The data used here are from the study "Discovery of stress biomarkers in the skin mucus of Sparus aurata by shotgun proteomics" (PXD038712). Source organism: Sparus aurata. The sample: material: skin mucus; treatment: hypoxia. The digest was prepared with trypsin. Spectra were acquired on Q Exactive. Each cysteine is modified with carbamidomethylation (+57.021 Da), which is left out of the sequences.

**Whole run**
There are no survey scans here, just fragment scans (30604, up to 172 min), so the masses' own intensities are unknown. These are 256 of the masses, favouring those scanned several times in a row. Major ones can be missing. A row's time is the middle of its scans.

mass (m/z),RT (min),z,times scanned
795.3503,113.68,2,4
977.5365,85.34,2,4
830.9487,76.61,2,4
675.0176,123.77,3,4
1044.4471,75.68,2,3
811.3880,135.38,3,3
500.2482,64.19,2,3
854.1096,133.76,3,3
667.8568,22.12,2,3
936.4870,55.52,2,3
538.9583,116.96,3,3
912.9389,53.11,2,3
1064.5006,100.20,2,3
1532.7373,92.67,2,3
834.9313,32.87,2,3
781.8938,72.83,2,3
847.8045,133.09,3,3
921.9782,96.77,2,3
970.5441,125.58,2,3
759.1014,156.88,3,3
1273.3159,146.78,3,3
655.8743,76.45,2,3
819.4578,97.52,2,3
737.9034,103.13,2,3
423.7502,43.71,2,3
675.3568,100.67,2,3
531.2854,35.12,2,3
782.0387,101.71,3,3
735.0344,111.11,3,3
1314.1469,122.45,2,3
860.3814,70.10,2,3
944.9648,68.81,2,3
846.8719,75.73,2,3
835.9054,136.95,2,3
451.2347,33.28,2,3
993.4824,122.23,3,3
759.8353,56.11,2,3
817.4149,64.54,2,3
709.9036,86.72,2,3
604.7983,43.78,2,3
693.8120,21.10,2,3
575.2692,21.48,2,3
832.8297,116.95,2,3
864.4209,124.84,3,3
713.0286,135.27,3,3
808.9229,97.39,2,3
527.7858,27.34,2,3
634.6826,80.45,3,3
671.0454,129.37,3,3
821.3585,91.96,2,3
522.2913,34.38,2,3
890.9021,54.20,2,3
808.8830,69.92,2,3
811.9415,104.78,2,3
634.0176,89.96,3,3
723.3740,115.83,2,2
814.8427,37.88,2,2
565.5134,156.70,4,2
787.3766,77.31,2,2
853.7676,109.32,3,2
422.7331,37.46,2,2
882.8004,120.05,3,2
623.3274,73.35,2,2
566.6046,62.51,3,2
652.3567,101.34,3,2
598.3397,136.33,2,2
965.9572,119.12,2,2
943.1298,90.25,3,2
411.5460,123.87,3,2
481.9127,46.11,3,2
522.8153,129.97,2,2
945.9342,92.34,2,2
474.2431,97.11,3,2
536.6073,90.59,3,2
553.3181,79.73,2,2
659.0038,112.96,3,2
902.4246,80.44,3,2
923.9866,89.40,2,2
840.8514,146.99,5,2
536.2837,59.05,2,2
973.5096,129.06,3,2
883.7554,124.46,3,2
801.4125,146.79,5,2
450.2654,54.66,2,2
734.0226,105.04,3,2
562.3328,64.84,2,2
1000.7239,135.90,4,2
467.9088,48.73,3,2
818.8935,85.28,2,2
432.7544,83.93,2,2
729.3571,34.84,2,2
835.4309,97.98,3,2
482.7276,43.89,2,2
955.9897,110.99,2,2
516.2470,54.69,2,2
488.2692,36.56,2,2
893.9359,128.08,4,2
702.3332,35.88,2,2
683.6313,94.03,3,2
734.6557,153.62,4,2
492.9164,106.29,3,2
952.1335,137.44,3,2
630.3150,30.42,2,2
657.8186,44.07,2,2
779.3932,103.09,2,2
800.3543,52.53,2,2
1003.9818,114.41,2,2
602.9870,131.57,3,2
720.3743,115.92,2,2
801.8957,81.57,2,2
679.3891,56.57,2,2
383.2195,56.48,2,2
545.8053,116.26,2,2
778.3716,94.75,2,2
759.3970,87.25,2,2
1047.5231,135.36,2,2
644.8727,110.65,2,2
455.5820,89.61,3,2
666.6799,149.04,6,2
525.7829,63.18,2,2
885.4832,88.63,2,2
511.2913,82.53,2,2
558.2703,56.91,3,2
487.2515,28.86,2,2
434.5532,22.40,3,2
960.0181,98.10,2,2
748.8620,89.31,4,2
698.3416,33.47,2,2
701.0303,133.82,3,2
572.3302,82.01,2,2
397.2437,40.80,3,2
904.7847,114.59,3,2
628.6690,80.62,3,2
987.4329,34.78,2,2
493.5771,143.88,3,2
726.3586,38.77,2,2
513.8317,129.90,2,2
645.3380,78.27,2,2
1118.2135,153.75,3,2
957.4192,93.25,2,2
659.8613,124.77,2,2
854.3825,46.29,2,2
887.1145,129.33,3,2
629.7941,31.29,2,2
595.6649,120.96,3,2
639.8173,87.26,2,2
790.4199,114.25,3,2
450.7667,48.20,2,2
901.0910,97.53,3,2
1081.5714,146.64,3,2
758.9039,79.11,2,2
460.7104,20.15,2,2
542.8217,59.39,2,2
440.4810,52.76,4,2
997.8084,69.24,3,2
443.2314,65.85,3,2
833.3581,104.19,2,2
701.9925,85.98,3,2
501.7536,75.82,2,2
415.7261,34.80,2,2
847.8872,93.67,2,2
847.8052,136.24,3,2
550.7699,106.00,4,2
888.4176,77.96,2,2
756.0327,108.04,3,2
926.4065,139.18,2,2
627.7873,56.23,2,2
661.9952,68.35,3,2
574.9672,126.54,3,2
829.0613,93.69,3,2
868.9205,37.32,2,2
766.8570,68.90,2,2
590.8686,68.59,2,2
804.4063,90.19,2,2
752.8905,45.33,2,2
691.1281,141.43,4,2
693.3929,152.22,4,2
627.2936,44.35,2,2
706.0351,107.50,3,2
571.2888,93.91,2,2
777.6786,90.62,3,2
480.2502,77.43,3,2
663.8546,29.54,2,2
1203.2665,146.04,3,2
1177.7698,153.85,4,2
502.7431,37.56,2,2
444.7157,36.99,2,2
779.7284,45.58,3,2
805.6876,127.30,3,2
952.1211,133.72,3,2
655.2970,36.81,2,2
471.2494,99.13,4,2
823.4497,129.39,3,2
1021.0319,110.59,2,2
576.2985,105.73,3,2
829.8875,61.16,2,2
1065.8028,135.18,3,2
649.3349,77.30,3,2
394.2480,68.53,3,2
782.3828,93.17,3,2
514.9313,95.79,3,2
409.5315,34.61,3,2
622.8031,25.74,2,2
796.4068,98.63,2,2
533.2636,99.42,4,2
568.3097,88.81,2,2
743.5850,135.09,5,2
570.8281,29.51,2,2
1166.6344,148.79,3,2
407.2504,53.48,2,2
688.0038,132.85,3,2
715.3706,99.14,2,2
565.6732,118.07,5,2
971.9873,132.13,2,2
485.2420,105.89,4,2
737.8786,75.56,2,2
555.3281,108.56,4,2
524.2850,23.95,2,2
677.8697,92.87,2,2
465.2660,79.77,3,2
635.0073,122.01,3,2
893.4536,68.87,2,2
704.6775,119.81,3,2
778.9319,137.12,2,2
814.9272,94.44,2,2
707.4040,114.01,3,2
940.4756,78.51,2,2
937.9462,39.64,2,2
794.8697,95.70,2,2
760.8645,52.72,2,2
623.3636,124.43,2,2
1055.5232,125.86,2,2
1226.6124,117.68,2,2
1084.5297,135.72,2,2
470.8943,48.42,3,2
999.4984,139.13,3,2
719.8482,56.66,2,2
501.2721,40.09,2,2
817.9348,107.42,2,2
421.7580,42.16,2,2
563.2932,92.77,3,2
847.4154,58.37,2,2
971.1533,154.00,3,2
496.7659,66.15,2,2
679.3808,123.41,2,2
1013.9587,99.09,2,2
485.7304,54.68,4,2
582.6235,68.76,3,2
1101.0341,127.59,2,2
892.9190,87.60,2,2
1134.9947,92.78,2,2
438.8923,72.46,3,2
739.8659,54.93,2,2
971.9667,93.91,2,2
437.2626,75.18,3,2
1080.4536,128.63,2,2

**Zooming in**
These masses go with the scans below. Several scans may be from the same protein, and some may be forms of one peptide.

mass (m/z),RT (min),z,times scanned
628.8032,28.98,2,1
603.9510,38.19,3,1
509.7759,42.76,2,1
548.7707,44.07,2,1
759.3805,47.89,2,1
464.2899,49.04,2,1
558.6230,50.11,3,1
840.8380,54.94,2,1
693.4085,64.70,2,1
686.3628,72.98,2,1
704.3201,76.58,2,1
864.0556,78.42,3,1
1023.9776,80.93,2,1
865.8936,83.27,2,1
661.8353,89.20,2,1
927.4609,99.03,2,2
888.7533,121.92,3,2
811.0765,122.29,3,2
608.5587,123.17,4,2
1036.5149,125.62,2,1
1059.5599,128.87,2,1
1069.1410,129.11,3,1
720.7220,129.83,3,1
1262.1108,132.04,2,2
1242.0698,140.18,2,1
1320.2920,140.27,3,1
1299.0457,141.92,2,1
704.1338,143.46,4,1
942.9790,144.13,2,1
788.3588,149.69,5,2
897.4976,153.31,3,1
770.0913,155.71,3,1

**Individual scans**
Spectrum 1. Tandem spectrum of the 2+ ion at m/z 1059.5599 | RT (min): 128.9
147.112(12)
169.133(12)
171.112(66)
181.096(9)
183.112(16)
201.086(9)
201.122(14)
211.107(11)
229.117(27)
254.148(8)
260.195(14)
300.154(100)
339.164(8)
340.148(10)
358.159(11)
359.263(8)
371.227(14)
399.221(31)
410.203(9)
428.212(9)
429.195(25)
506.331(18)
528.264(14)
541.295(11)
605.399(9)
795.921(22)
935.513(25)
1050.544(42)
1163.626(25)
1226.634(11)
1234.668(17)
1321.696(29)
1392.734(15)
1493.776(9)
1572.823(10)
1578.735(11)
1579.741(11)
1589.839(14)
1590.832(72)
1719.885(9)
Candidate: unidentified

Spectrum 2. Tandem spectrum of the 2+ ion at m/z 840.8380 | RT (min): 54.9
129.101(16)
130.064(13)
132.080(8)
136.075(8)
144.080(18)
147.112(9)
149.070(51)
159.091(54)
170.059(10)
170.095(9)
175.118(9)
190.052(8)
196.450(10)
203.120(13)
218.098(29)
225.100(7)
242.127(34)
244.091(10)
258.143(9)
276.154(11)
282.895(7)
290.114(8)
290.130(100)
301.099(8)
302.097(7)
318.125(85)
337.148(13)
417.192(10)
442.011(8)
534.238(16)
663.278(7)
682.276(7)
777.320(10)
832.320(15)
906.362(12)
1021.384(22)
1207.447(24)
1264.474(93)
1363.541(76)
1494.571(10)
Candidate: WMVGGEDENEEEEK
Confidence: 99%
Matched peaks: 147.112 -> y1; 276.154 -> y2; 534.238 -> y4; 663.278 -> y5; 777.320 -> y6; 906.362 -> y7; 1021.384 -> y8; 1207.447 -> y10; 1264.474 -> y11; 1363.541 -> y12; 682.276 -> y12++; 1494.571 -> y13; 318.125 -> b2; 417.192 -> b3; 129.101 -> y1-H2O; 258.143 -> y2-H2O; 290.130 -> a2; 832.320 -> parent-NH3++; 244.091 -> int EN; 302.097 -> int GED; 159.091 -> imm(W)

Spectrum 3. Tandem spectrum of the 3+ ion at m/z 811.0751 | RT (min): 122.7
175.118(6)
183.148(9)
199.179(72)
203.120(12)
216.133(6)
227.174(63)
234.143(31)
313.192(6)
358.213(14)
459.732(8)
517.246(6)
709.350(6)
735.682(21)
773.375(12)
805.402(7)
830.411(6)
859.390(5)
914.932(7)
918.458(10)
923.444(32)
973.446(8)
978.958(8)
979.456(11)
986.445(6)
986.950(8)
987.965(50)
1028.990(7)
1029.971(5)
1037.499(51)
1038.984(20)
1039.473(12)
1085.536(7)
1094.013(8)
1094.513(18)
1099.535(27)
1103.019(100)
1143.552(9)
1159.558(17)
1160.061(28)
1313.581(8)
Candidate: LLMVEGELERVEDRAEQAESK
Confidence: 99%
Matched peaks: 234.143 -> y2; 918.458 -> y8; 459.732 -> y8++; 517.246 -> y9++; 709.350 -> y12++; 830.411 -> y14++; 923.444 -> y16++; 987.965 -> y17++; 1037.499 -> y18++; 1103.019 -> y19++; 735.682 -> y19+++; 1159.558 -> y20++; 773.375 -> y20+++; 227.174 -> b2; 358.213 -> b3; 1099.535 -> b19++; 216.133 -> y2-H2O; 914.932 -> y16-NH3++; 978.958 -> y17-H2O++; 979.456 -> y17-NH3++; 1028.990 -> y18-NH3++; 1094.013 -> y19-H2O++; 1094.513 -> y19-NH3++; 199.179 -> a2; 805.402 -> parent-NH3+++; 1160.061 -> y20++ iso1

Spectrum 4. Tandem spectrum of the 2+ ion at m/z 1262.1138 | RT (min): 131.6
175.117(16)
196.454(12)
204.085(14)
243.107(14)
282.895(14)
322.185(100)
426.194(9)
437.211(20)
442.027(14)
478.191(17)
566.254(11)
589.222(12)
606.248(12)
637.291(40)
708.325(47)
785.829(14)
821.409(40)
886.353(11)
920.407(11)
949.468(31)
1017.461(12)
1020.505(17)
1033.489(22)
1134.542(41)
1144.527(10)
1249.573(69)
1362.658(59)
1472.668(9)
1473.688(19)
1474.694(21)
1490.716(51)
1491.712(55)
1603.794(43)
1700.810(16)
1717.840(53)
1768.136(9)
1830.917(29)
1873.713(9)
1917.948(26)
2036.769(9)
Candidate: FSENQSLNLQIDNAQLAAEDFR
Confidence: 99%
Matched peaks: 175.117 -> y1; 322.185 -> y2; 437.211 -> y3; 566.254 -> y4; 637.291 -> y5; 708.325 -> y6; 821.409 -> y7; 949.468 -> y8; 1020.505 -> y9; 1134.542 -> y10; 1249.573 -> y11; 1362.658 -> y12; 1490.716 -> y13; 1603.794 -> y14; 1717.840 -> y15; 1830.917 -> y16; 1917.948 -> y17; 478.191 -> b4; 606.248 -> b5; 920.407 -> b8; 1033.489 -> b9; 1473.688 -> y13-NH3; 1700.810 -> y15-NH3; 589.222 -> b5-NH3; 1144.527 -> b10-NH3; 243.107 -> int NQ; 1474.694 -> y13-NH3 iso1; 1491.712 -> y13 iso1

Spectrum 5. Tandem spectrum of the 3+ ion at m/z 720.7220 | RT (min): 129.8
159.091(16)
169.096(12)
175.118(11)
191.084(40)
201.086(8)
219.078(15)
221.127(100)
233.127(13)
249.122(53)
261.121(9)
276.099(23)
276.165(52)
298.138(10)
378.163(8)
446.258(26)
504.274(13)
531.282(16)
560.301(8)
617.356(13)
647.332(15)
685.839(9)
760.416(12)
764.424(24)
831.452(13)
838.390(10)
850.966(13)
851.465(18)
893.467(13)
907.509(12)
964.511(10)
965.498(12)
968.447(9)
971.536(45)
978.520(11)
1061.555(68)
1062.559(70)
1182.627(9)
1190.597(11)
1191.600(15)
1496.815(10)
Candidate: SMGALNERPIIFALSNPTTK
Confidence: 99%
Matched peaks: 446.258 -> y4; 560.301 -> y5; 647.332 -> y6; 760.416 -> y7; 831.452 -> y8; 978.520 -> y9; 850.966 -> y15++; 907.509 -> y16++; 971.536 -> y18++; 219.078 -> b2; 276.099 -> b3; 1182.627 -> b11; 191.084 -> a2; 851.465 -> y15++ iso1

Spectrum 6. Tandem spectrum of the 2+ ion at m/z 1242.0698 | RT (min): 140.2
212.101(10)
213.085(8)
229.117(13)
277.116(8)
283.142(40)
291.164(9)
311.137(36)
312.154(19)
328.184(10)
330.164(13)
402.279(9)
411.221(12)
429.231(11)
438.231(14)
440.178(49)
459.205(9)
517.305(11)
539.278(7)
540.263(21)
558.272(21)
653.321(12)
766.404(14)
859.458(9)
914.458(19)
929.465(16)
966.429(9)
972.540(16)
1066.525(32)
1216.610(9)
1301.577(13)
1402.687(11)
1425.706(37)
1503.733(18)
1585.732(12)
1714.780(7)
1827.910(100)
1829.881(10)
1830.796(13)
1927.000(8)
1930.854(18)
Candidate: YFEITDECPYVHYLNTFGSK
Confidence: 99%
Matched peaks: 291.164 -> y3; 438.231 -> y4; 539.278 -> y5; 653.321 -> y6; 766.404 -> y7; 929.465 -> y8; 1066.525 -> y9; 1425.706 -> y12; 1585.732 -> y13; 1714.780 -> y14; 1930.854 -> y16; 311.137 -> b2; 440.178 -> b3; 1830.796 -> b14; 283.142 -> a2; 277.116 -> int FE; 459.205 -> int EITD
Probably co-isolated: ETVVEVPNITWEDIGGLDDVKR, charge 2, m/z 1242.64; its peaks: 330.164 -> b3; 402.279 -> y3; 429.231 -> b4; 517.305 -> y4; 558.272 -> b5; 859.458 -> y8; 972.540 -> y9; 1216.610 -> y11; 1402.687 -> y12; 1503.733 -> y13; 1827.910 -> y16

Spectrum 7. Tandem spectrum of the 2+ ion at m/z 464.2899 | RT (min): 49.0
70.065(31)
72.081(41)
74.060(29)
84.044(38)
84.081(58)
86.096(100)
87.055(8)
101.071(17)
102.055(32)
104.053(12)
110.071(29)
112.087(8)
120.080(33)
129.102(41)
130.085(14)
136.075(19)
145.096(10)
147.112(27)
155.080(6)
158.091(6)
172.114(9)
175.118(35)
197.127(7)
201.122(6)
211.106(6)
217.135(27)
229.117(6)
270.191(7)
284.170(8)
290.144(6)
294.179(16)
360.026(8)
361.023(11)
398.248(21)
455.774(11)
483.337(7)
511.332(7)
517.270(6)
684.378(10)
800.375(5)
Candidate: RLELQIR
Confidence: 80%
Matched peaks: 175.118 -> y1; 270.191 -> b2; 158.091 -> y1-NH3; 398.248 -> y3-H2O; 511.332 -> y4-H2O; 455.774 -> parent-NH3++; 84.044 -> imm(E-H2O); 86.096 -> imm(L/I); 101.071 -> imm(Q); 102.055 -> imm(E); 112.087 -> imm(R-NH3)

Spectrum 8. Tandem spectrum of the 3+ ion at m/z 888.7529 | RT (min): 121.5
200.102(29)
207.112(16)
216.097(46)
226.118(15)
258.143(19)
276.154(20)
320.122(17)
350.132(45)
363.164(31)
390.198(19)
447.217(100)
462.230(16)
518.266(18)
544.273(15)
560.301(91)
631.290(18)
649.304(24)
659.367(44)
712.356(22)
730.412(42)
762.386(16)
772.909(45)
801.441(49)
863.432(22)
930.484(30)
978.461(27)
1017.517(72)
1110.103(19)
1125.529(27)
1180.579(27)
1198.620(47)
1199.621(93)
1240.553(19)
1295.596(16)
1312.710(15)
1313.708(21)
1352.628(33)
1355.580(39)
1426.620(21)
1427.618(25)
Candidate: ISQSQSVFGSGSFGDYSEAAVIGNEK
Confidence: 99%
Matched peaks: 276.154 -> y2; 390.198 -> y3; 447.217 -> y4; 560.301 -> y5; 659.367 -> y6; 730.412 -> y7; 801.441 -> y8; 930.484 -> y9; 1017.517 -> y10; 1180.579 -> y11; 1295.596 -> y12; 1352.628 -> y13; 544.273 -> b5; 258.143 -> y2-H2O; 712.356 -> b7-H2O; 216.097 -> int SQ; 320.122 -> int FGD; 462.230 -> int QSVF

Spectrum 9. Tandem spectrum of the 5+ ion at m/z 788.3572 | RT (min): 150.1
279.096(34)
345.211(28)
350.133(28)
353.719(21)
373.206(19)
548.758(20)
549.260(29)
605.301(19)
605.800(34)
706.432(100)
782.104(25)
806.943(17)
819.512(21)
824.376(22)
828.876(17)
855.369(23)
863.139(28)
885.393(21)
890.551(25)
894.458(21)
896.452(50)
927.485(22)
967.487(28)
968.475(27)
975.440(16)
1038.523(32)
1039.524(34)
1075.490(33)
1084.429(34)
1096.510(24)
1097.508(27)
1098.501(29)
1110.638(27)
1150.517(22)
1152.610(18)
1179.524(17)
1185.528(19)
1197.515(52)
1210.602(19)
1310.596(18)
Candidate: unknown

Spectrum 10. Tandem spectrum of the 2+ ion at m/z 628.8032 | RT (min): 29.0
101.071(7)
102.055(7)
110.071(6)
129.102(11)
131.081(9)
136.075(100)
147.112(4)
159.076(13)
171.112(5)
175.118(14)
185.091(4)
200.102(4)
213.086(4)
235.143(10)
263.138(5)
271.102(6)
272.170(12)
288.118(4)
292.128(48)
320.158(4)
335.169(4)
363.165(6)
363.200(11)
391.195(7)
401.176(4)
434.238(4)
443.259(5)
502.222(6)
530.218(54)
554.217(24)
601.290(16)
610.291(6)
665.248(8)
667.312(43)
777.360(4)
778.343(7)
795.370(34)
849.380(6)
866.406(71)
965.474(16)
Candidate: AGYVAQGSNYAR
Confidence: 99%
Matched peaks: 175.118 -> y1; 610.291 -> y5; 667.312 -> y6; 795.370 -> y7; 866.406 -> y8; 965.474 -> y9; 292.128 -> b3; 391.195 -> b4; 777.360 -> y7-H2O; 778.343 -> y7-NH3; 849.380 -> y8-NH3; 101.071 -> a2; 363.200 -> a4; 171.112 -> int VA; 200.102 -> int AQ; 235.143 -> int YV-CO; 263.138 -> int YV; 320.158 -> int GYV; 136.075 -> imm(Y)

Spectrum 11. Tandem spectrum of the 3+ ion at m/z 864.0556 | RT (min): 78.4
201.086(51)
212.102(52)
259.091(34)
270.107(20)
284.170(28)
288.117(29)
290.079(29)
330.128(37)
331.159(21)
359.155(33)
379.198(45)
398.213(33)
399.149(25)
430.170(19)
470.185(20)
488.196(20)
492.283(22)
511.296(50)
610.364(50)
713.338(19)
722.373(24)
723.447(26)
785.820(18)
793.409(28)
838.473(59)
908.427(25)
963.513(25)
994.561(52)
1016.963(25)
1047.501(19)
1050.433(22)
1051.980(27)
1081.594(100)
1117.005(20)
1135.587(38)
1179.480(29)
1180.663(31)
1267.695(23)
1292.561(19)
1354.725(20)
Candidate: ASAEEASEGCEDSSVSGVDIVLNHK
Confidence: 99%
Matched peaks: 284.170 -> y2; 398.213 -> y3; 511.296 -> y4; 610.364 -> y5; 723.447 -> y6; 838.473 -> y7; 994.561 -> y9; 1081.594 -> y10; 1180.663 -> y11; 1267.695 -> y12; 1354.725 -> y13; 908.427 -> y17++; 1051.980 -> y20++; 359.155 -> b4; 488.196 -> b5; 212.102 -> b3-H2O; 470.185 -> b5-H2O; 331.159 -> a4; 201.086 -> int AE; 259.091 -> int EE; 270.107 -> int SAE-H2O; 288.117 -> int SAE; 290.079 -> int CE; 330.128 -> int AEE

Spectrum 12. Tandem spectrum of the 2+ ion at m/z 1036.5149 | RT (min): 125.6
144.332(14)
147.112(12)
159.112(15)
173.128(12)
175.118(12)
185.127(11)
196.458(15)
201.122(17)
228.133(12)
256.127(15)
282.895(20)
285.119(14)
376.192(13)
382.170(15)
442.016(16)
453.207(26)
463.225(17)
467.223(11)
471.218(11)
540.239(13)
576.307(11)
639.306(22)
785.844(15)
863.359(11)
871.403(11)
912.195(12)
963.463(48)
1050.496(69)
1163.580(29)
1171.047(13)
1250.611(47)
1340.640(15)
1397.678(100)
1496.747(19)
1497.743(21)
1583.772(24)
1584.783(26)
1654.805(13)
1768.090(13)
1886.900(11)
Candidate: SVSGSASVFSLSGAMQLSGGSR
Confidence: 90%
Matched peaks: 175.118 -> y1; 376.192 -> y4; 463.225 -> y5; 576.307 -> y6; 963.463 -> y10; 1050.496 -> y11; 1163.580 -> y12; 1250.611 -> y13; 1397.678 -> y14; 1496.747 -> y15; 1583.772 -> y16; 1654.805 -> y17; 256.127 -> b3-H2O; 471.218 -> b6-H2O; 159.112 -> a2; 173.128 -> int SL-CO; 201.122 -> int SL; 1497.743 -> y15 iso1; 1584.783 -> y16 iso1

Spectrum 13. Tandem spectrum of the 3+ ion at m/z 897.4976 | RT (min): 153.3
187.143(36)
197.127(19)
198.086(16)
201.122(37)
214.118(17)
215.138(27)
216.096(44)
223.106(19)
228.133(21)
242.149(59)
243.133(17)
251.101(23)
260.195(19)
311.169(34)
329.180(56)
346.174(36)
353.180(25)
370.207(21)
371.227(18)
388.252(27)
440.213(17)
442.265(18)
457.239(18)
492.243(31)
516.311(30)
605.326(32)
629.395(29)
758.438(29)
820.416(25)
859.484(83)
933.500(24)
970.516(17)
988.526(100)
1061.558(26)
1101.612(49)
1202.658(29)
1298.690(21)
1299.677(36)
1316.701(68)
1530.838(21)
Candidate: YSLQLSQLQVTINTLETELQQLK
Confidence: 90%
Matched peaks: 260.195 -> y2; 388.252 -> y3; 516.311 -> y4; 629.395 -> y5; 758.438 -> y6; 859.484 -> y7; 988.526 -> y8; 1101.612 -> y9; 1202.658 -> y10; 1316.701 -> y11; 1530.838 -> y13; 251.101 -> b2; 492.243 -> b4; 605.326 -> b5; 820.416 -> b7; 933.500 -> b8; 1061.558 -> b9; 371.227 -> y3-NH3; 970.516 -> y8-H2O; 1298.690 -> y11-H2O; 1299.677 -> y11-NH3; 346.174 -> b3-H2O; 223.106 -> a2; 187.143 -> int TI-CO; 197.127 -> int TI-H2O; 198.086 -> int SQ-H2O; 201.122 -> int SL; 215.138 -> int TI; 216.096 -> int SQ; 228.133 -> int QV; 242.149 -> int LQ; 243.133 -> int LE; 311.169 -> int SLQ-H2O; 329.180 -> int SLQ; 370.207 -> int QLQ; 442.265 -> int SLQL; 457.239 -> int QLSQ

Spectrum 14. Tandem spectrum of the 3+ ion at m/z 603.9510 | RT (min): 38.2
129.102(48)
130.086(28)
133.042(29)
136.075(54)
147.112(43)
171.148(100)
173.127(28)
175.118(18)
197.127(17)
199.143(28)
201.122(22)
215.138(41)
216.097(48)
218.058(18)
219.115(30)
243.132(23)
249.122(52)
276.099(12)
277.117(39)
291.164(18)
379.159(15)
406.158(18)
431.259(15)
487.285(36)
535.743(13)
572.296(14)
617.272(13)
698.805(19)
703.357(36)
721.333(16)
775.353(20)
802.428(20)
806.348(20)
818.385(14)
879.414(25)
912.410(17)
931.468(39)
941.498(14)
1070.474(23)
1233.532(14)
Candidate: VVTNYYSAHDNDGNLK
Confidence: 99%
Matched peaks: 147.112 -> y1; 431.259 -> y4; 775.353 -> y7; 912.410 -> y8; 1070.474 -> y10; 535.743 -> y10++; 1233.532 -> y11; 617.272 -> y11++; 698.805 -> y12++; 806.348 -> y14++; 199.143 -> b2; 129.102 -> y1-H2O; 130.086 -> y1-NH3; 171.148 -> a2; 379.159 -> int TNY; 136.075 -> imm(Y)

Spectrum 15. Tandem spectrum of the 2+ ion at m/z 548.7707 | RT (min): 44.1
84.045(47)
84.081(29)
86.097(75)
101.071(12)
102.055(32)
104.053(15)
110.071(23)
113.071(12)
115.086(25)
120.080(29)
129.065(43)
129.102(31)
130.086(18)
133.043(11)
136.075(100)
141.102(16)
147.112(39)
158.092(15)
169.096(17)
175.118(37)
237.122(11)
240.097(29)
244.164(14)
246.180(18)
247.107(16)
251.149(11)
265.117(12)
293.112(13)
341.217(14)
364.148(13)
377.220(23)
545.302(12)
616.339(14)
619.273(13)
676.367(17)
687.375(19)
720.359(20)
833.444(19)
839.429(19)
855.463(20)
Candidate: EQYEAVMVK
Confidence: 99%
Matched peaks: 147.112 -> y1; 246.180 -> y2; 377.220 -> y3; 676.367 -> y6; 839.429 -> y7; 129.102 -> y1-H2O; 130.086 -> y1-NH3; 240.097 -> b2-H2O; 102.055 -> a1; 364.148 -> int YEA; 84.045 -> imm(E-H2O); 84.081 -> imm(K-NH3); 101.071 -> imm(Q); 104.053 -> imm(M); 136.075 -> imm(Y)

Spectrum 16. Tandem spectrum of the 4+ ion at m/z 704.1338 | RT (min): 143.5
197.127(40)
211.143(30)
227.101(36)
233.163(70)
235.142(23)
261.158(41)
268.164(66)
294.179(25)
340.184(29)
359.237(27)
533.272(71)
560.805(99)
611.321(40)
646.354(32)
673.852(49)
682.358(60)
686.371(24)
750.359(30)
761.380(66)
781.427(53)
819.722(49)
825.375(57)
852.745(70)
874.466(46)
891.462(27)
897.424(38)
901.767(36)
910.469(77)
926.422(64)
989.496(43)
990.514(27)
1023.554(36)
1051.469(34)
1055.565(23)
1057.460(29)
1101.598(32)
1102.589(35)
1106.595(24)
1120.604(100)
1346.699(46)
Candidate: APVVGIAVLDGHGAPLPEPLEVAHDLAR
Confidence: 90%
Matched peaks: 359.237 -> y3; 611.321 -> y5; 682.358 -> y6; 781.427 -> y7; 910.469 -> y8; 1023.554 -> y9; 1120.604 -> y10; 560.805 -> y10++; 1346.699 -> y12; 673.852 -> y12++; 268.164 -> b3; 1102.589 -> y10-H2O; 340.184 -> int LPE
Probably co-isolated: LKLESDLQQMTGMVEDFK, charge 3, m/z 704.68; its peaks: 294.179 -> y2; 686.371 -> b6; 825.375 -> y7; 926.422 -> y8; 1055.565 -> b9; 1057.460 -> y9

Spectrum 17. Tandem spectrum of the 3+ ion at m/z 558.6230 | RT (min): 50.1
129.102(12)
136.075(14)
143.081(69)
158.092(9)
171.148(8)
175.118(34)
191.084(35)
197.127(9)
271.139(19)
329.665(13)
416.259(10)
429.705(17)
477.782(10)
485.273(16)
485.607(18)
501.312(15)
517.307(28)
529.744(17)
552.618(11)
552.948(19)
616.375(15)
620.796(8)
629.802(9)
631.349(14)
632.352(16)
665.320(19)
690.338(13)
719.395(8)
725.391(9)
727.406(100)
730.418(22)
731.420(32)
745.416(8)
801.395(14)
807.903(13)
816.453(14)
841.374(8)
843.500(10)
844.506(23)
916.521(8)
Candidate: RSREEAEAEVTALGR
Confidence: 99%
Matched peaks: 175.118 -> y1; 416.259 -> y4; 517.307 -> y5; 616.375 -> y6; 745.416 -> y7; 816.453 -> y8; 329.665 -> b5++; 429.705 -> b7++; 529.744 -> b9++; 629.802 -> b11++; 665.320 -> b12++; 158.092 -> y1-NH3; 727.406 -> y7-H2O; 841.374 -> b7-NH3; 620.796 -> b11-H2O++; 552.618 -> parent-H2O+++; 552.948 -> parent-NH3+++
Probably co-isolated: AAQIVNQLTR, charge 2, m/z 557.32; its peaks: 143.081 -> b2; 271.139 -> b3; 631.349 -> y5; 725.391 -> b7; 730.418 -> y6; 843.500 -> y7

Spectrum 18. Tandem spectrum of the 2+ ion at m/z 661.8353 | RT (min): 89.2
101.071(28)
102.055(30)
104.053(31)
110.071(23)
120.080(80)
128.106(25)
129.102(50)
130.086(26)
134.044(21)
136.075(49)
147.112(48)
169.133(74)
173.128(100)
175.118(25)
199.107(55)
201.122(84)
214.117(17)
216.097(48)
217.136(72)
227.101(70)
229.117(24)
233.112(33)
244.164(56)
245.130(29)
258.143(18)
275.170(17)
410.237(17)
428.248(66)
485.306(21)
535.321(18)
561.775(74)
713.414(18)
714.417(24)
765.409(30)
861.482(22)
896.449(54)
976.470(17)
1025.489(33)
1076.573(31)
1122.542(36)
Candidate: VTPEMTEFLQK
Confidence: 99%
Matched peaks: 147.112 -> y1; 275.170 -> y2; 535.321 -> y4; 765.409 -> y6; 896.449 -> y7; 1025.489 -> y8; 1122.542 -> y9; 561.775 -> y9++; 201.122 -> b2; 129.102 -> y1-H2O; 130.086 -> y1-NH3; 258.143 -> y2-NH3; 173.128 -> a2; 199.107 -> int TP; 227.101 -> int PE; 101.071 -> imm(Q); 102.055 -> imm(E); 104.053 -> imm(M); 120.080 -> imm(F)

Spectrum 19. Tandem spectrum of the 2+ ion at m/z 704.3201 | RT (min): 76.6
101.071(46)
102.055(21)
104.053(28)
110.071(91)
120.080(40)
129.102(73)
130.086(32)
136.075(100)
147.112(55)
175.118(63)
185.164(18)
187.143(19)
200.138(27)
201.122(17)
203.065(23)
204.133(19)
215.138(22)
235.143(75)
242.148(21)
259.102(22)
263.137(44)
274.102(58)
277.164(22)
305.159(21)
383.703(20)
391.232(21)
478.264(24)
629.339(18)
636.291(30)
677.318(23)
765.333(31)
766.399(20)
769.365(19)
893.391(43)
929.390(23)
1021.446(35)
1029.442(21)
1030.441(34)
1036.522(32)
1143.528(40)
Candidate: SDALQQEMAQMR
Confidence: 99%
Matched peaks: 175.118 -> y1; 636.291 -> y5; 765.333 -> y6; 893.391 -> y7; 1021.446 -> y8; 203.065 -> b2; 274.102 -> b3; 101.071 -> imm(Q); 102.055 -> imm(E); 104.053 -> imm(M)

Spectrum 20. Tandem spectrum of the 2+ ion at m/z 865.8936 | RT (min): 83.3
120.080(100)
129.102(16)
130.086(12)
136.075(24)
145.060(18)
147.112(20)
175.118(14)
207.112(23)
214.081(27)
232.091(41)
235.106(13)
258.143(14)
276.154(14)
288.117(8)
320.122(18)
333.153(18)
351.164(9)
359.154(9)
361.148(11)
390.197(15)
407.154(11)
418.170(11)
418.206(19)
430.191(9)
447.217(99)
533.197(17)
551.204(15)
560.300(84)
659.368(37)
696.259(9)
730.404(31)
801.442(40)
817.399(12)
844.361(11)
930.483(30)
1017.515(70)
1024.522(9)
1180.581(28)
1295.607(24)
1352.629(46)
Against scan 8, this peptide measures about 933.46 Da lighter. Recurring here: scan 8's y6, y7, y8, y9, y10, y11, y12 and y13.
Candidate: SGSFGDYSEAAVIGNEK
Confidence: 99%
Matched peaks: 147.112 -> y1; 276.154 -> y2; 390.197 -> y3; 447.217 -> y4; 560.300 -> y5; 659.368 -> y6; 730.404 -> y7; 801.442 -> y8; 930.483 -> y9; 1017.515 -> y10; 1180.581 -> y11; 1295.607 -> y12; 1352.629 -> y13; 145.060 -> b2; 232.091 -> b3; 551.204 -> b6; 129.102 -> y1-H2O; 130.086 -> y1-NH3; 258.143 -> y2-H2O; 430.191 -> y4-NH3; 214.081 -> b3-H2O; 361.148 -> b4-H2O; 418.170 -> b5-H2O; 533.197 -> b6-H2O; 696.259 -> b7-H2O; 207.112 -> int SF-CO; 235.106 -> int SF; 288.117 -> int SEA; 320.122 -> int FGD; 359.154 -> int SEAA; 407.154 -> int SFGD; 120.080 -> imm(F); 136.075 -> imm(Y)

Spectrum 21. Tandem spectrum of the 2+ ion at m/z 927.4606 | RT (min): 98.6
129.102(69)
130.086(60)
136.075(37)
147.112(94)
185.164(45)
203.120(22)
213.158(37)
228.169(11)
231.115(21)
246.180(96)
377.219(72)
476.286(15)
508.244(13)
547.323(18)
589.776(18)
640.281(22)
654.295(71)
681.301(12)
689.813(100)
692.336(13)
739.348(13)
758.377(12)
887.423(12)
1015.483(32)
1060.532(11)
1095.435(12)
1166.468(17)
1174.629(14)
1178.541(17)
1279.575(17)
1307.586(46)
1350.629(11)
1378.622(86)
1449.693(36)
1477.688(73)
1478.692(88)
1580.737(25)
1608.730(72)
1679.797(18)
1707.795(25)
Compared with scan 15, this peptide measures about 757.38 Da heavier. Shared peaks include scan 15's y1, y2 and y3.
Candidate: VLEEMREQYEAVMVK
Confidence: 99%
Matched peaks: 147.112 -> y1; 246.180 -> y2; 377.219 -> y3; 476.286 -> y4; 547.323 -> y5; 692.336 -> y11++; 213.158 -> b2; 758.377 -> b6; 887.423 -> b7; 1015.483 -> b8; 508.244 -> b8++; 1178.541 -> b9; 589.776 -> b9++; 1307.586 -> b10; 654.295 -> b10++; 1378.622 -> b11; 689.813 -> b11++; 1477.688 -> b12; 739.348 -> b12++; 1608.730 -> b13; 1707.795 -> b14; 129.102 -> y1-H2O; 130.086 -> y1-NH3; 228.169 -> y2-H2O; 681.301 -> b11-NH3++; 185.164 -> a2; 1350.629 -> a11; 1449.693 -> a12; 1580.737 -> a13; 1679.797 -> a14; 203.120 -> int VM-CO; 231.115 -> int VM; 136.075 -> imm(Y); 1478.692 -> b12 iso1

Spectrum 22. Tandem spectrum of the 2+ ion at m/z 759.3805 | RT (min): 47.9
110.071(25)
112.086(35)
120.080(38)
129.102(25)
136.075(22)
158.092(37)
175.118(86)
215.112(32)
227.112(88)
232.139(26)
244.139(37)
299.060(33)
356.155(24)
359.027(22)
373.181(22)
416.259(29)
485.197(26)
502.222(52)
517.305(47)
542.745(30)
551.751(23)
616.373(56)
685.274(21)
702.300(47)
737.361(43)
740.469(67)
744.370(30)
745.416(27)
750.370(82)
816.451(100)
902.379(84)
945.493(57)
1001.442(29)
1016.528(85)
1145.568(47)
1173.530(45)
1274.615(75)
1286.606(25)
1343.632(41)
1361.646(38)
Against scan 17, the neutral mass is about 156.10 Da lighter. Shared peaks include that scan's y1, y4, y5, y6, y7 and y8. Shifted by that mass, divided by the ion's charge: scan 17's b11++ to 551.751 (b10++ here).
Candidate: SREEAEAEVTALGR
Confidence: 99%
Matched peaks: 175.118 -> y1; 232.139 -> y2; 416.259 -> y4; 517.305 -> y5; 616.373 -> y6; 745.416 -> y7; 816.451 -> y8; 945.493 -> y9; 1016.528 -> y10; 1145.568 -> y11; 1274.615 -> y12; 244.139 -> b2; 373.181 -> b3; 502.222 -> b4; 702.300 -> b6; 902.379 -> b8; 1001.442 -> b9; 551.751 -> b10++; 1173.530 -> b11; 1286.606 -> b12; 1343.632 -> b13; 158.092 -> y1-NH3; 215.112 -> y2-NH3; 227.112 -> b2-NH3; 356.155 -> b3-NH3; 485.197 -> b4-NH3; 685.274 -> b6-NH3; 542.745 -> b10-H2O++; 750.370 -> parent-H2O++; 112.086 -> imm(R-NH3)

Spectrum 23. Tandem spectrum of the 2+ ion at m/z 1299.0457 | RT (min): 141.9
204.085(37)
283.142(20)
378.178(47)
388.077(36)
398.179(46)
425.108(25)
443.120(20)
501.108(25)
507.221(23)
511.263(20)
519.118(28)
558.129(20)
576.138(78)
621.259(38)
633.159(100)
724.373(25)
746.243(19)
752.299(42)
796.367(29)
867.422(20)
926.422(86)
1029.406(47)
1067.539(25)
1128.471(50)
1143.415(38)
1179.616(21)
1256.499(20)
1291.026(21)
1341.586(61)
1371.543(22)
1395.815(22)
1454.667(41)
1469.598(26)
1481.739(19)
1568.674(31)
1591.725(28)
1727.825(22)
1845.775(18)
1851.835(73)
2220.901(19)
Candidate: unassigned

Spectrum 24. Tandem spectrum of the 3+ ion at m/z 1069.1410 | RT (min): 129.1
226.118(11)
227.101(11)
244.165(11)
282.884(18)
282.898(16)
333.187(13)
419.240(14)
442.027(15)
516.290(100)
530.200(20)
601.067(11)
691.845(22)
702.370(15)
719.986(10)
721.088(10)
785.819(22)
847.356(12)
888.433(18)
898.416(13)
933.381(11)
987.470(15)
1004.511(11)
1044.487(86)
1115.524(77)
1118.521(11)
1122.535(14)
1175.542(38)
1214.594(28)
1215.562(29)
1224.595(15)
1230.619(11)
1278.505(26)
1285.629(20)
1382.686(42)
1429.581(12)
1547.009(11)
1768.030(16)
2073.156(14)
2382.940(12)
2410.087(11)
Candidate: LSTAGVFHTDADPNDNMNQGTEGEWPPFR picked at isotope +2
Confidence: 30%
Runners-up: LSTAGVFHTDADPNDN[Deamidated]MNQGTEGEWPPFR picked at isotope +1 (25%); LSTAGVFHTDADPN[Deamidated]DNMNQGTEGEWPPFR picked at isotope +1 (15%); LSTAGVFHTDADPNDNMN[Deamidated]QGTEGEWPPFR picked at isotope +1 (10%)
Matched peaks under the best match: 419.240 -> y3; 516.290 -> y4; 702.370 -> y5; 888.433 -> y7; 1118.521 -> y9; 1175.542 -> y10; 1215.562 -> b12

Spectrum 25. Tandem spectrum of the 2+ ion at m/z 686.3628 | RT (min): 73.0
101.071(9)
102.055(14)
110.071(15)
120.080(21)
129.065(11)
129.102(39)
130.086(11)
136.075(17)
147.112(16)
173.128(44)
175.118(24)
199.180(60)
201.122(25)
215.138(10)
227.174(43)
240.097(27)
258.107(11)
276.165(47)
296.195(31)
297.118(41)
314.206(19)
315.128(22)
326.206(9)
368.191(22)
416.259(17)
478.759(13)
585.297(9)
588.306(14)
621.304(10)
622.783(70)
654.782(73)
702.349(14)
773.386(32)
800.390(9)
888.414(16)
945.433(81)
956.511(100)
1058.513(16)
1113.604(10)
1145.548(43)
Candidate: LLSIGDANGDIQR
Confidence: 99%
Matched peaks: 175.118 -> y1; 416.259 -> y3; 588.306 -> y5; 702.349 -> y6; 773.386 -> y7; 888.414 -> y8; 945.433 -> y9; 1058.513 -> y10; 1145.548 -> y11; 227.174 -> b2; 314.206 -> b3; 621.304 -> y12-NH3++; 296.195 -> b3-H2O; 199.180 -> a2; 101.071 -> imm(Q)

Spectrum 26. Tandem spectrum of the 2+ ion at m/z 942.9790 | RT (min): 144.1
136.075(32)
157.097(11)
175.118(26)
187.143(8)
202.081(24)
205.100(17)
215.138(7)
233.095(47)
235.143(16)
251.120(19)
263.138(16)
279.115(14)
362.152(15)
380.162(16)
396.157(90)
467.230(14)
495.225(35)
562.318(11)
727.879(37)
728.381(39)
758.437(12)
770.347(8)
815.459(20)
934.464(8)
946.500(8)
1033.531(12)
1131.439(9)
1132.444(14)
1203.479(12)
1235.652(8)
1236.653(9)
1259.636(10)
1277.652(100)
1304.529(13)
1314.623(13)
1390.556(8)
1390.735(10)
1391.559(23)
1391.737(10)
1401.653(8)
Candidate: TMYVIPFSMGPVGSALSK
Confidence: 99%
Matched peaks: 562.318 -> y6; 758.437 -> y8; 815.459 -> y9; 946.500 -> y10; 1033.531 -> y11; 1277.652 -> y13; 1390.735 -> y14; 233.095 -> b2; 396.157 -> b3; 495.225 -> b4; 1259.636 -> y13-H2O; 205.100 -> a2; 467.230 -> a4; 934.464 -> parent-NH3++; 157.097 -> int VG; 235.143 -> int YV-CO; 263.138 -> int YV; 136.075 -> imm(Y); 1391.737 -> y14 iso1

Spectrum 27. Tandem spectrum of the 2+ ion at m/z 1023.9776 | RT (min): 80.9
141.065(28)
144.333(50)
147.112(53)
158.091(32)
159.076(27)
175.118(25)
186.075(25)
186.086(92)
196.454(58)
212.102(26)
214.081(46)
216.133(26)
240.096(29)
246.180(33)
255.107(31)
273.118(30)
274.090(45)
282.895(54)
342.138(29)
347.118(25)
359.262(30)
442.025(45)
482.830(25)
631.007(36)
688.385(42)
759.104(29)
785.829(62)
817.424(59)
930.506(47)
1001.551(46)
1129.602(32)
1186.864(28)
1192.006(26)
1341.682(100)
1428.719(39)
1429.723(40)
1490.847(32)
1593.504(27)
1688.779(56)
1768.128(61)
Candidate: NASSGSDSPDQALEAEEIVK
Confidence: 99%
Matched peaks: 147.112 -> y1; 246.180 -> y2; 359.262 -> y3; 688.385 -> y6; 817.424 -> y7; 930.506 -> y8; 1001.551 -> y9; 1129.602 -> y10; 1341.682 -> y12; 1428.719 -> y13; 186.086 -> b2; 273.118 -> b3; 255.107 -> b3-H2O; 342.138 -> b4-H2O; 158.091 -> a2; 141.065 -> int AS-H2O; 159.076 -> int AS; 347.118 -> int SGSD; 1429.723 -> y13 iso1

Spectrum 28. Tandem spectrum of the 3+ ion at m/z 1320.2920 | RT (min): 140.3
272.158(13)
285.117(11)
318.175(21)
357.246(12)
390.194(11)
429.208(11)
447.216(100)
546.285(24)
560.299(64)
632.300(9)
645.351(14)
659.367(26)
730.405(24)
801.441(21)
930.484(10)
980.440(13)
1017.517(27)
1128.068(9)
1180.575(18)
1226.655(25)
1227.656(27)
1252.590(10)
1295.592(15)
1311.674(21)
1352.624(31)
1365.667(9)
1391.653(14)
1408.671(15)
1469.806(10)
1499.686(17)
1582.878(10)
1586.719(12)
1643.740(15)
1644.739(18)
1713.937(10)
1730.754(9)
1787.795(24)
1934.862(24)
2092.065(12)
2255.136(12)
Candidate: APSVYGGAGGYGTRISQSQSVFGSGSFGDYSEAAVIGNEK picked at isotope +1
Confidence: 90%
Matched peaks: 390.194 -> y3; 447.216 -> y4; 560.299 -> y5; 659.367 -> y6; 730.405 -> y7; 801.441 -> y8; 930.484 -> y9; 1017.517 -> y10; 1180.575 -> y11; 1295.592 -> y12; 1352.624 -> y13; 1499.686 -> y14; 1586.719 -> y15; 1643.740 -> y16; 1787.795 -> y18; 1934.862 -> y19; 632.300 -> b7; 980.440 -> b11; 429.208 -> y4-H2O; 1644.739 -> y16 iso1

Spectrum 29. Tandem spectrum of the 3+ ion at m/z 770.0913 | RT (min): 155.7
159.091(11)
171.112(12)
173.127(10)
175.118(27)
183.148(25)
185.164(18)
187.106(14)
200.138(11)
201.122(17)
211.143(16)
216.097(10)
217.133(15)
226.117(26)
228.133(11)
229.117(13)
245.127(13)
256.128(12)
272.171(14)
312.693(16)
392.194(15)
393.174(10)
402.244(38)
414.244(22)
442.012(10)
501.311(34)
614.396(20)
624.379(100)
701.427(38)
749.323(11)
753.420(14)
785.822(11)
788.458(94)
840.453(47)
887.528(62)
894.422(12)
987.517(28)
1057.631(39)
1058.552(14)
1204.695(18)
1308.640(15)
Candidate: VSSFASSIDPLFGIVSSLVGVAR
Confidence: 99%
Matched peaks: 175.118 -> y1; 402.244 -> y4; 501.311 -> y5; 614.396 -> y6; 701.427 -> y7; 788.458 -> y8; 887.528 -> y9; 1057.631 -> y11; 1204.695 -> y12; 187.106 -> b2; 894.422 -> b9; 1308.640 -> b13; 256.128 -> b3-H2O; 171.112 -> int GI; 173.127 -> int SI-CO; 183.148 -> int PL-CO; 201.122 -> int SI; 211.143 -> int PL; 228.133 -> int GVA; 229.117 -> int ID; 393.174 -> int SSFA

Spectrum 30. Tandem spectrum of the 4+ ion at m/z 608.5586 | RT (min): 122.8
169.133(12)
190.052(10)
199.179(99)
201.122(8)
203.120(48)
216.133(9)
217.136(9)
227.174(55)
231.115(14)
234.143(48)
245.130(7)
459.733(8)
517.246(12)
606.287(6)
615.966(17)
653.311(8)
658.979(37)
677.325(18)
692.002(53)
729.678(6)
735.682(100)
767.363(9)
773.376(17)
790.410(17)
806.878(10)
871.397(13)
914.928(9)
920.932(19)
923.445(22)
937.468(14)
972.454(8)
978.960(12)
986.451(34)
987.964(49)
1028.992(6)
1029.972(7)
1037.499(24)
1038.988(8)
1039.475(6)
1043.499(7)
The same neutral mass as scan 3, at another charge and at about the same time. The peaks in common include that scan's y2, y8++, y9++, y16++, y17++, y18++, y19+++ and y20+++.
Candidate: LLMVEGELERVEDRAEQAESK
Confidence: 90%
Matched peaks: 234.143 -> y2; 459.733 -> y8++; 517.246 -> y9++; 923.445 -> y16++; 615.966 -> y16+++; 987.964 -> y17++; 658.979 -> y17+++; 1037.499 -> y18++; 692.002 -> y18+++; 735.682 -> y19+++; 773.376 -> y20+++; 227.174 -> b2; 216.133 -> y2-H2O; 914.928 -> y16-NH3++; 978.960 -> y17-H2O++; 1028.992 -> y18-NH3++; 199.179 -> a2; 203.120 -> int MV-CO; 217.136 -> int LM-CO; 231.115 -> int MV; 245.130 -> int LM

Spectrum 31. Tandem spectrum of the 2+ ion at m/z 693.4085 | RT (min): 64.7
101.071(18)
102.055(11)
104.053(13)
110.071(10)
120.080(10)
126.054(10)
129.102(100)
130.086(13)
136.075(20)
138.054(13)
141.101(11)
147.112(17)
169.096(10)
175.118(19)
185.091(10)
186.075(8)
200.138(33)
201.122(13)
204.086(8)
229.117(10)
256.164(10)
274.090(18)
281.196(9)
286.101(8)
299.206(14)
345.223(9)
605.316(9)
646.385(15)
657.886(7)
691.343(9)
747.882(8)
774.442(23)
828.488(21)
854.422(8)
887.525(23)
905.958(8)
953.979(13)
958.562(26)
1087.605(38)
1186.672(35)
Candidate: AKVEALQTSIGIR
Confidence: 99%
Matched peaks: 175.118 -> y1; 345.223 -> y3; 646.385 -> y6; 774.442 -> y7; 887.525 -> y8; 958.562 -> y9; 1087.605 -> y10; 1186.672 -> y11; 657.886 -> y12++; 200.138 -> b2; 299.206 -> b3; 281.196 -> b3-H2O; 101.071 -> imm(Q); 102.055 -> imm(E)

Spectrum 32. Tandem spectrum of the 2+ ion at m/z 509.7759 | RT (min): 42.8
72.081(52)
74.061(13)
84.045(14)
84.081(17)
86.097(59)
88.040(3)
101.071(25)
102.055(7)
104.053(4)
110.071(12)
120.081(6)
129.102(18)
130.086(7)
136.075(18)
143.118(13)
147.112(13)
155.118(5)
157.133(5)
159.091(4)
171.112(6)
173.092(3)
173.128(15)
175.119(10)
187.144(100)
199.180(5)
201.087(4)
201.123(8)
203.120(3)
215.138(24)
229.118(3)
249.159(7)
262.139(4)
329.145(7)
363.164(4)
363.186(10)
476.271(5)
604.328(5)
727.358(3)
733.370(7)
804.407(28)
Candidate: TLAEQLTDK
Confidence: 99%
Matched peaks: 147.112 -> y1; 262.139 -> y2; 363.186 -> y3; 476.271 -> y4; 604.328 -> y5; 733.370 -> y6; 804.407 -> y7; 215.138 -> b2; 129.102 -> y1-H2O; 130.086 -> y1-NH3; 74.061 -> a1; 187.144 -> a2; 173.092 -> int AE-CO; 201.087 -> int AE; 329.145 -> int AEQ; 84.045 -> imm(E-H2O); 84.081 -> imm(K-NH3); 86.097 -> imm(L/I); 88.040 -> imm(D); 101.071 -> imm(Q); 102.055 -> imm(E)

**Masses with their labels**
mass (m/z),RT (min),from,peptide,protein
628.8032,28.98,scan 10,AGYVAQGSNYAR,Uridylate-specific endoribonuclease (A0A671VCX5)
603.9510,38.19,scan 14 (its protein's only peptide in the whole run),VVTNYYSAHDNDGNLK,f13a1b (rests on one peptide)
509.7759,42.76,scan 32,TLAEQLTDK,ME2
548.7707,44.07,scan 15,EQYEAVMVK,Keratin 99 (A0A671TU92) (or a close relative)
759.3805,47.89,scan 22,SREEAEAEVTALGR,Tropomyosin alpha-3 chain-like (A0A671UX99)
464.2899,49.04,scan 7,RLELQIR (uncertain),"Keratin 99 (A0A671TU92) (or a close relative), if the peptide is right"
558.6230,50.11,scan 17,RSREEAEAEVTALGR,Tropomyosin alpha-3 chain-like (A0A671UX99)
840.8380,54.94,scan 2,WMVGGEDENEEEEK,LLGL2
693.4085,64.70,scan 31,AKVEALQTSIGIR,Keratin 99 (A0A671TU92) (or a close relative)
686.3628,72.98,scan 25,LLSIGDANGDIQR,CARM1
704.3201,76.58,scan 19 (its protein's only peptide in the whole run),SDALQQEMAQMR,ATG16L1 (rests on one peptide)
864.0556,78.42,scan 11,ASAEEASEGCEDSSVSGVDIVLNHK,TPT1
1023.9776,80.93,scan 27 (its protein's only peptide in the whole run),NASSGSDSPDQALEAEEIVK,CTDSPL2 (rests on one peptide)
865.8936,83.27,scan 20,SGSFGDYSEAAVIGNEK,Keratin 99 (A0A671TU92) (or a close relative)
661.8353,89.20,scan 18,VTPEMTEFLQK,PMM2
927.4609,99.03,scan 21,VLEEMREQYEAVMVK,Keratin 99 (A0A671TU92) (or a close relative)
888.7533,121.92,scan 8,ISQSQSVFGSGSFGDYSEAAVIGNEK,Keratin 99 (A0A671TU92) (or a close relative)
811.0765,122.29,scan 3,LLMVEGELERVEDRAEQAESK,Tropomyosin alpha-3 chain-like (A0A671UX99)
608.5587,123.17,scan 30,LLMVEGELERVEDRAEQAESK,Tropomyosin alpha-3 chain-like (A0A671UX99)
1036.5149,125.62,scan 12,SVSGSASVFSLSGAMQLSGGSR,Keratin 99 (A0A671TU92) (or a close relative)
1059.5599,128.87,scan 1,unlabelled,-
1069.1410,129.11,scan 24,LSTAGVFHTDADPNDNMNQGTEGEWPPFR picked at isotope +2 (uncertain),LLGL2
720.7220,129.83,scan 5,SMGALNERPIIFALSNPTTK,ME2
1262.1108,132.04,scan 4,FSENQSLNLQIDNAQLAAEDFR,Keratin 99 (A0A671TU92) (or a close relative)
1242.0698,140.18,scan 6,YFEITDECPYVHYLNTFGSK,CORO1C
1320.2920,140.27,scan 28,APSVYGGAGGYGTRISQSQSVFGSGSFGDYSEAAVIGNEK picked at isotope +1,Keratin 99 (A0A671TU92) (or a close relative)
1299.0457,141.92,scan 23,unlabelled,-
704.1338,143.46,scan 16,APVVGIAVLDGHGAPLPEPLEVAHDLAR,LLGL2
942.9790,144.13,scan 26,TMYVIPFSMGPVGSALSK,phosphoenolpyruvate carboxykinase (GTP) (A0A671VLK4)
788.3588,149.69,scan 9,unlabelled,-
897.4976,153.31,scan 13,YSLQLSQLQVTINTLETELQQLK,Keratin 99 (A0A671TU92) (or a close relative)
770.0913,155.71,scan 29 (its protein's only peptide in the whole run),VSSFASSIDPLFGIVSSLVGVAR,rpz2 (rests on one peptide)

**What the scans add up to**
- Scans 2, 16 and 24: 3 peptides of LLGL scribble cell polarity complex component 2 (LLGL2, A0A671VEN7). These scans cover residues 257-270, 461-489 and 770-797 of its 1007 residues.
- Scans 3, 17, 22 and 30: 3 peptides of Tropomyosin alpha-3 chain-like (LOC115581997, A0A671UX99). These scans cover residues 41-55 and 134-154 of its 249 residues.
- Scans 4, 8, 12, 13, 15, 20, 21, 28 and 31: 9 peptides of Keratin 99 (LOC115581206, A0A671TU92). These scans cover residues 98-119, 129-168, 232-253, 335-349, 360-372 and 418-440 of its 524 residues. Scan 7 may belong here too.
- Scans 5 and 32: 2 peptides of Malic enzyme (ME2, A0A671UBY2). These scans cover residues 408-427 and 499-507 of its 584 residues.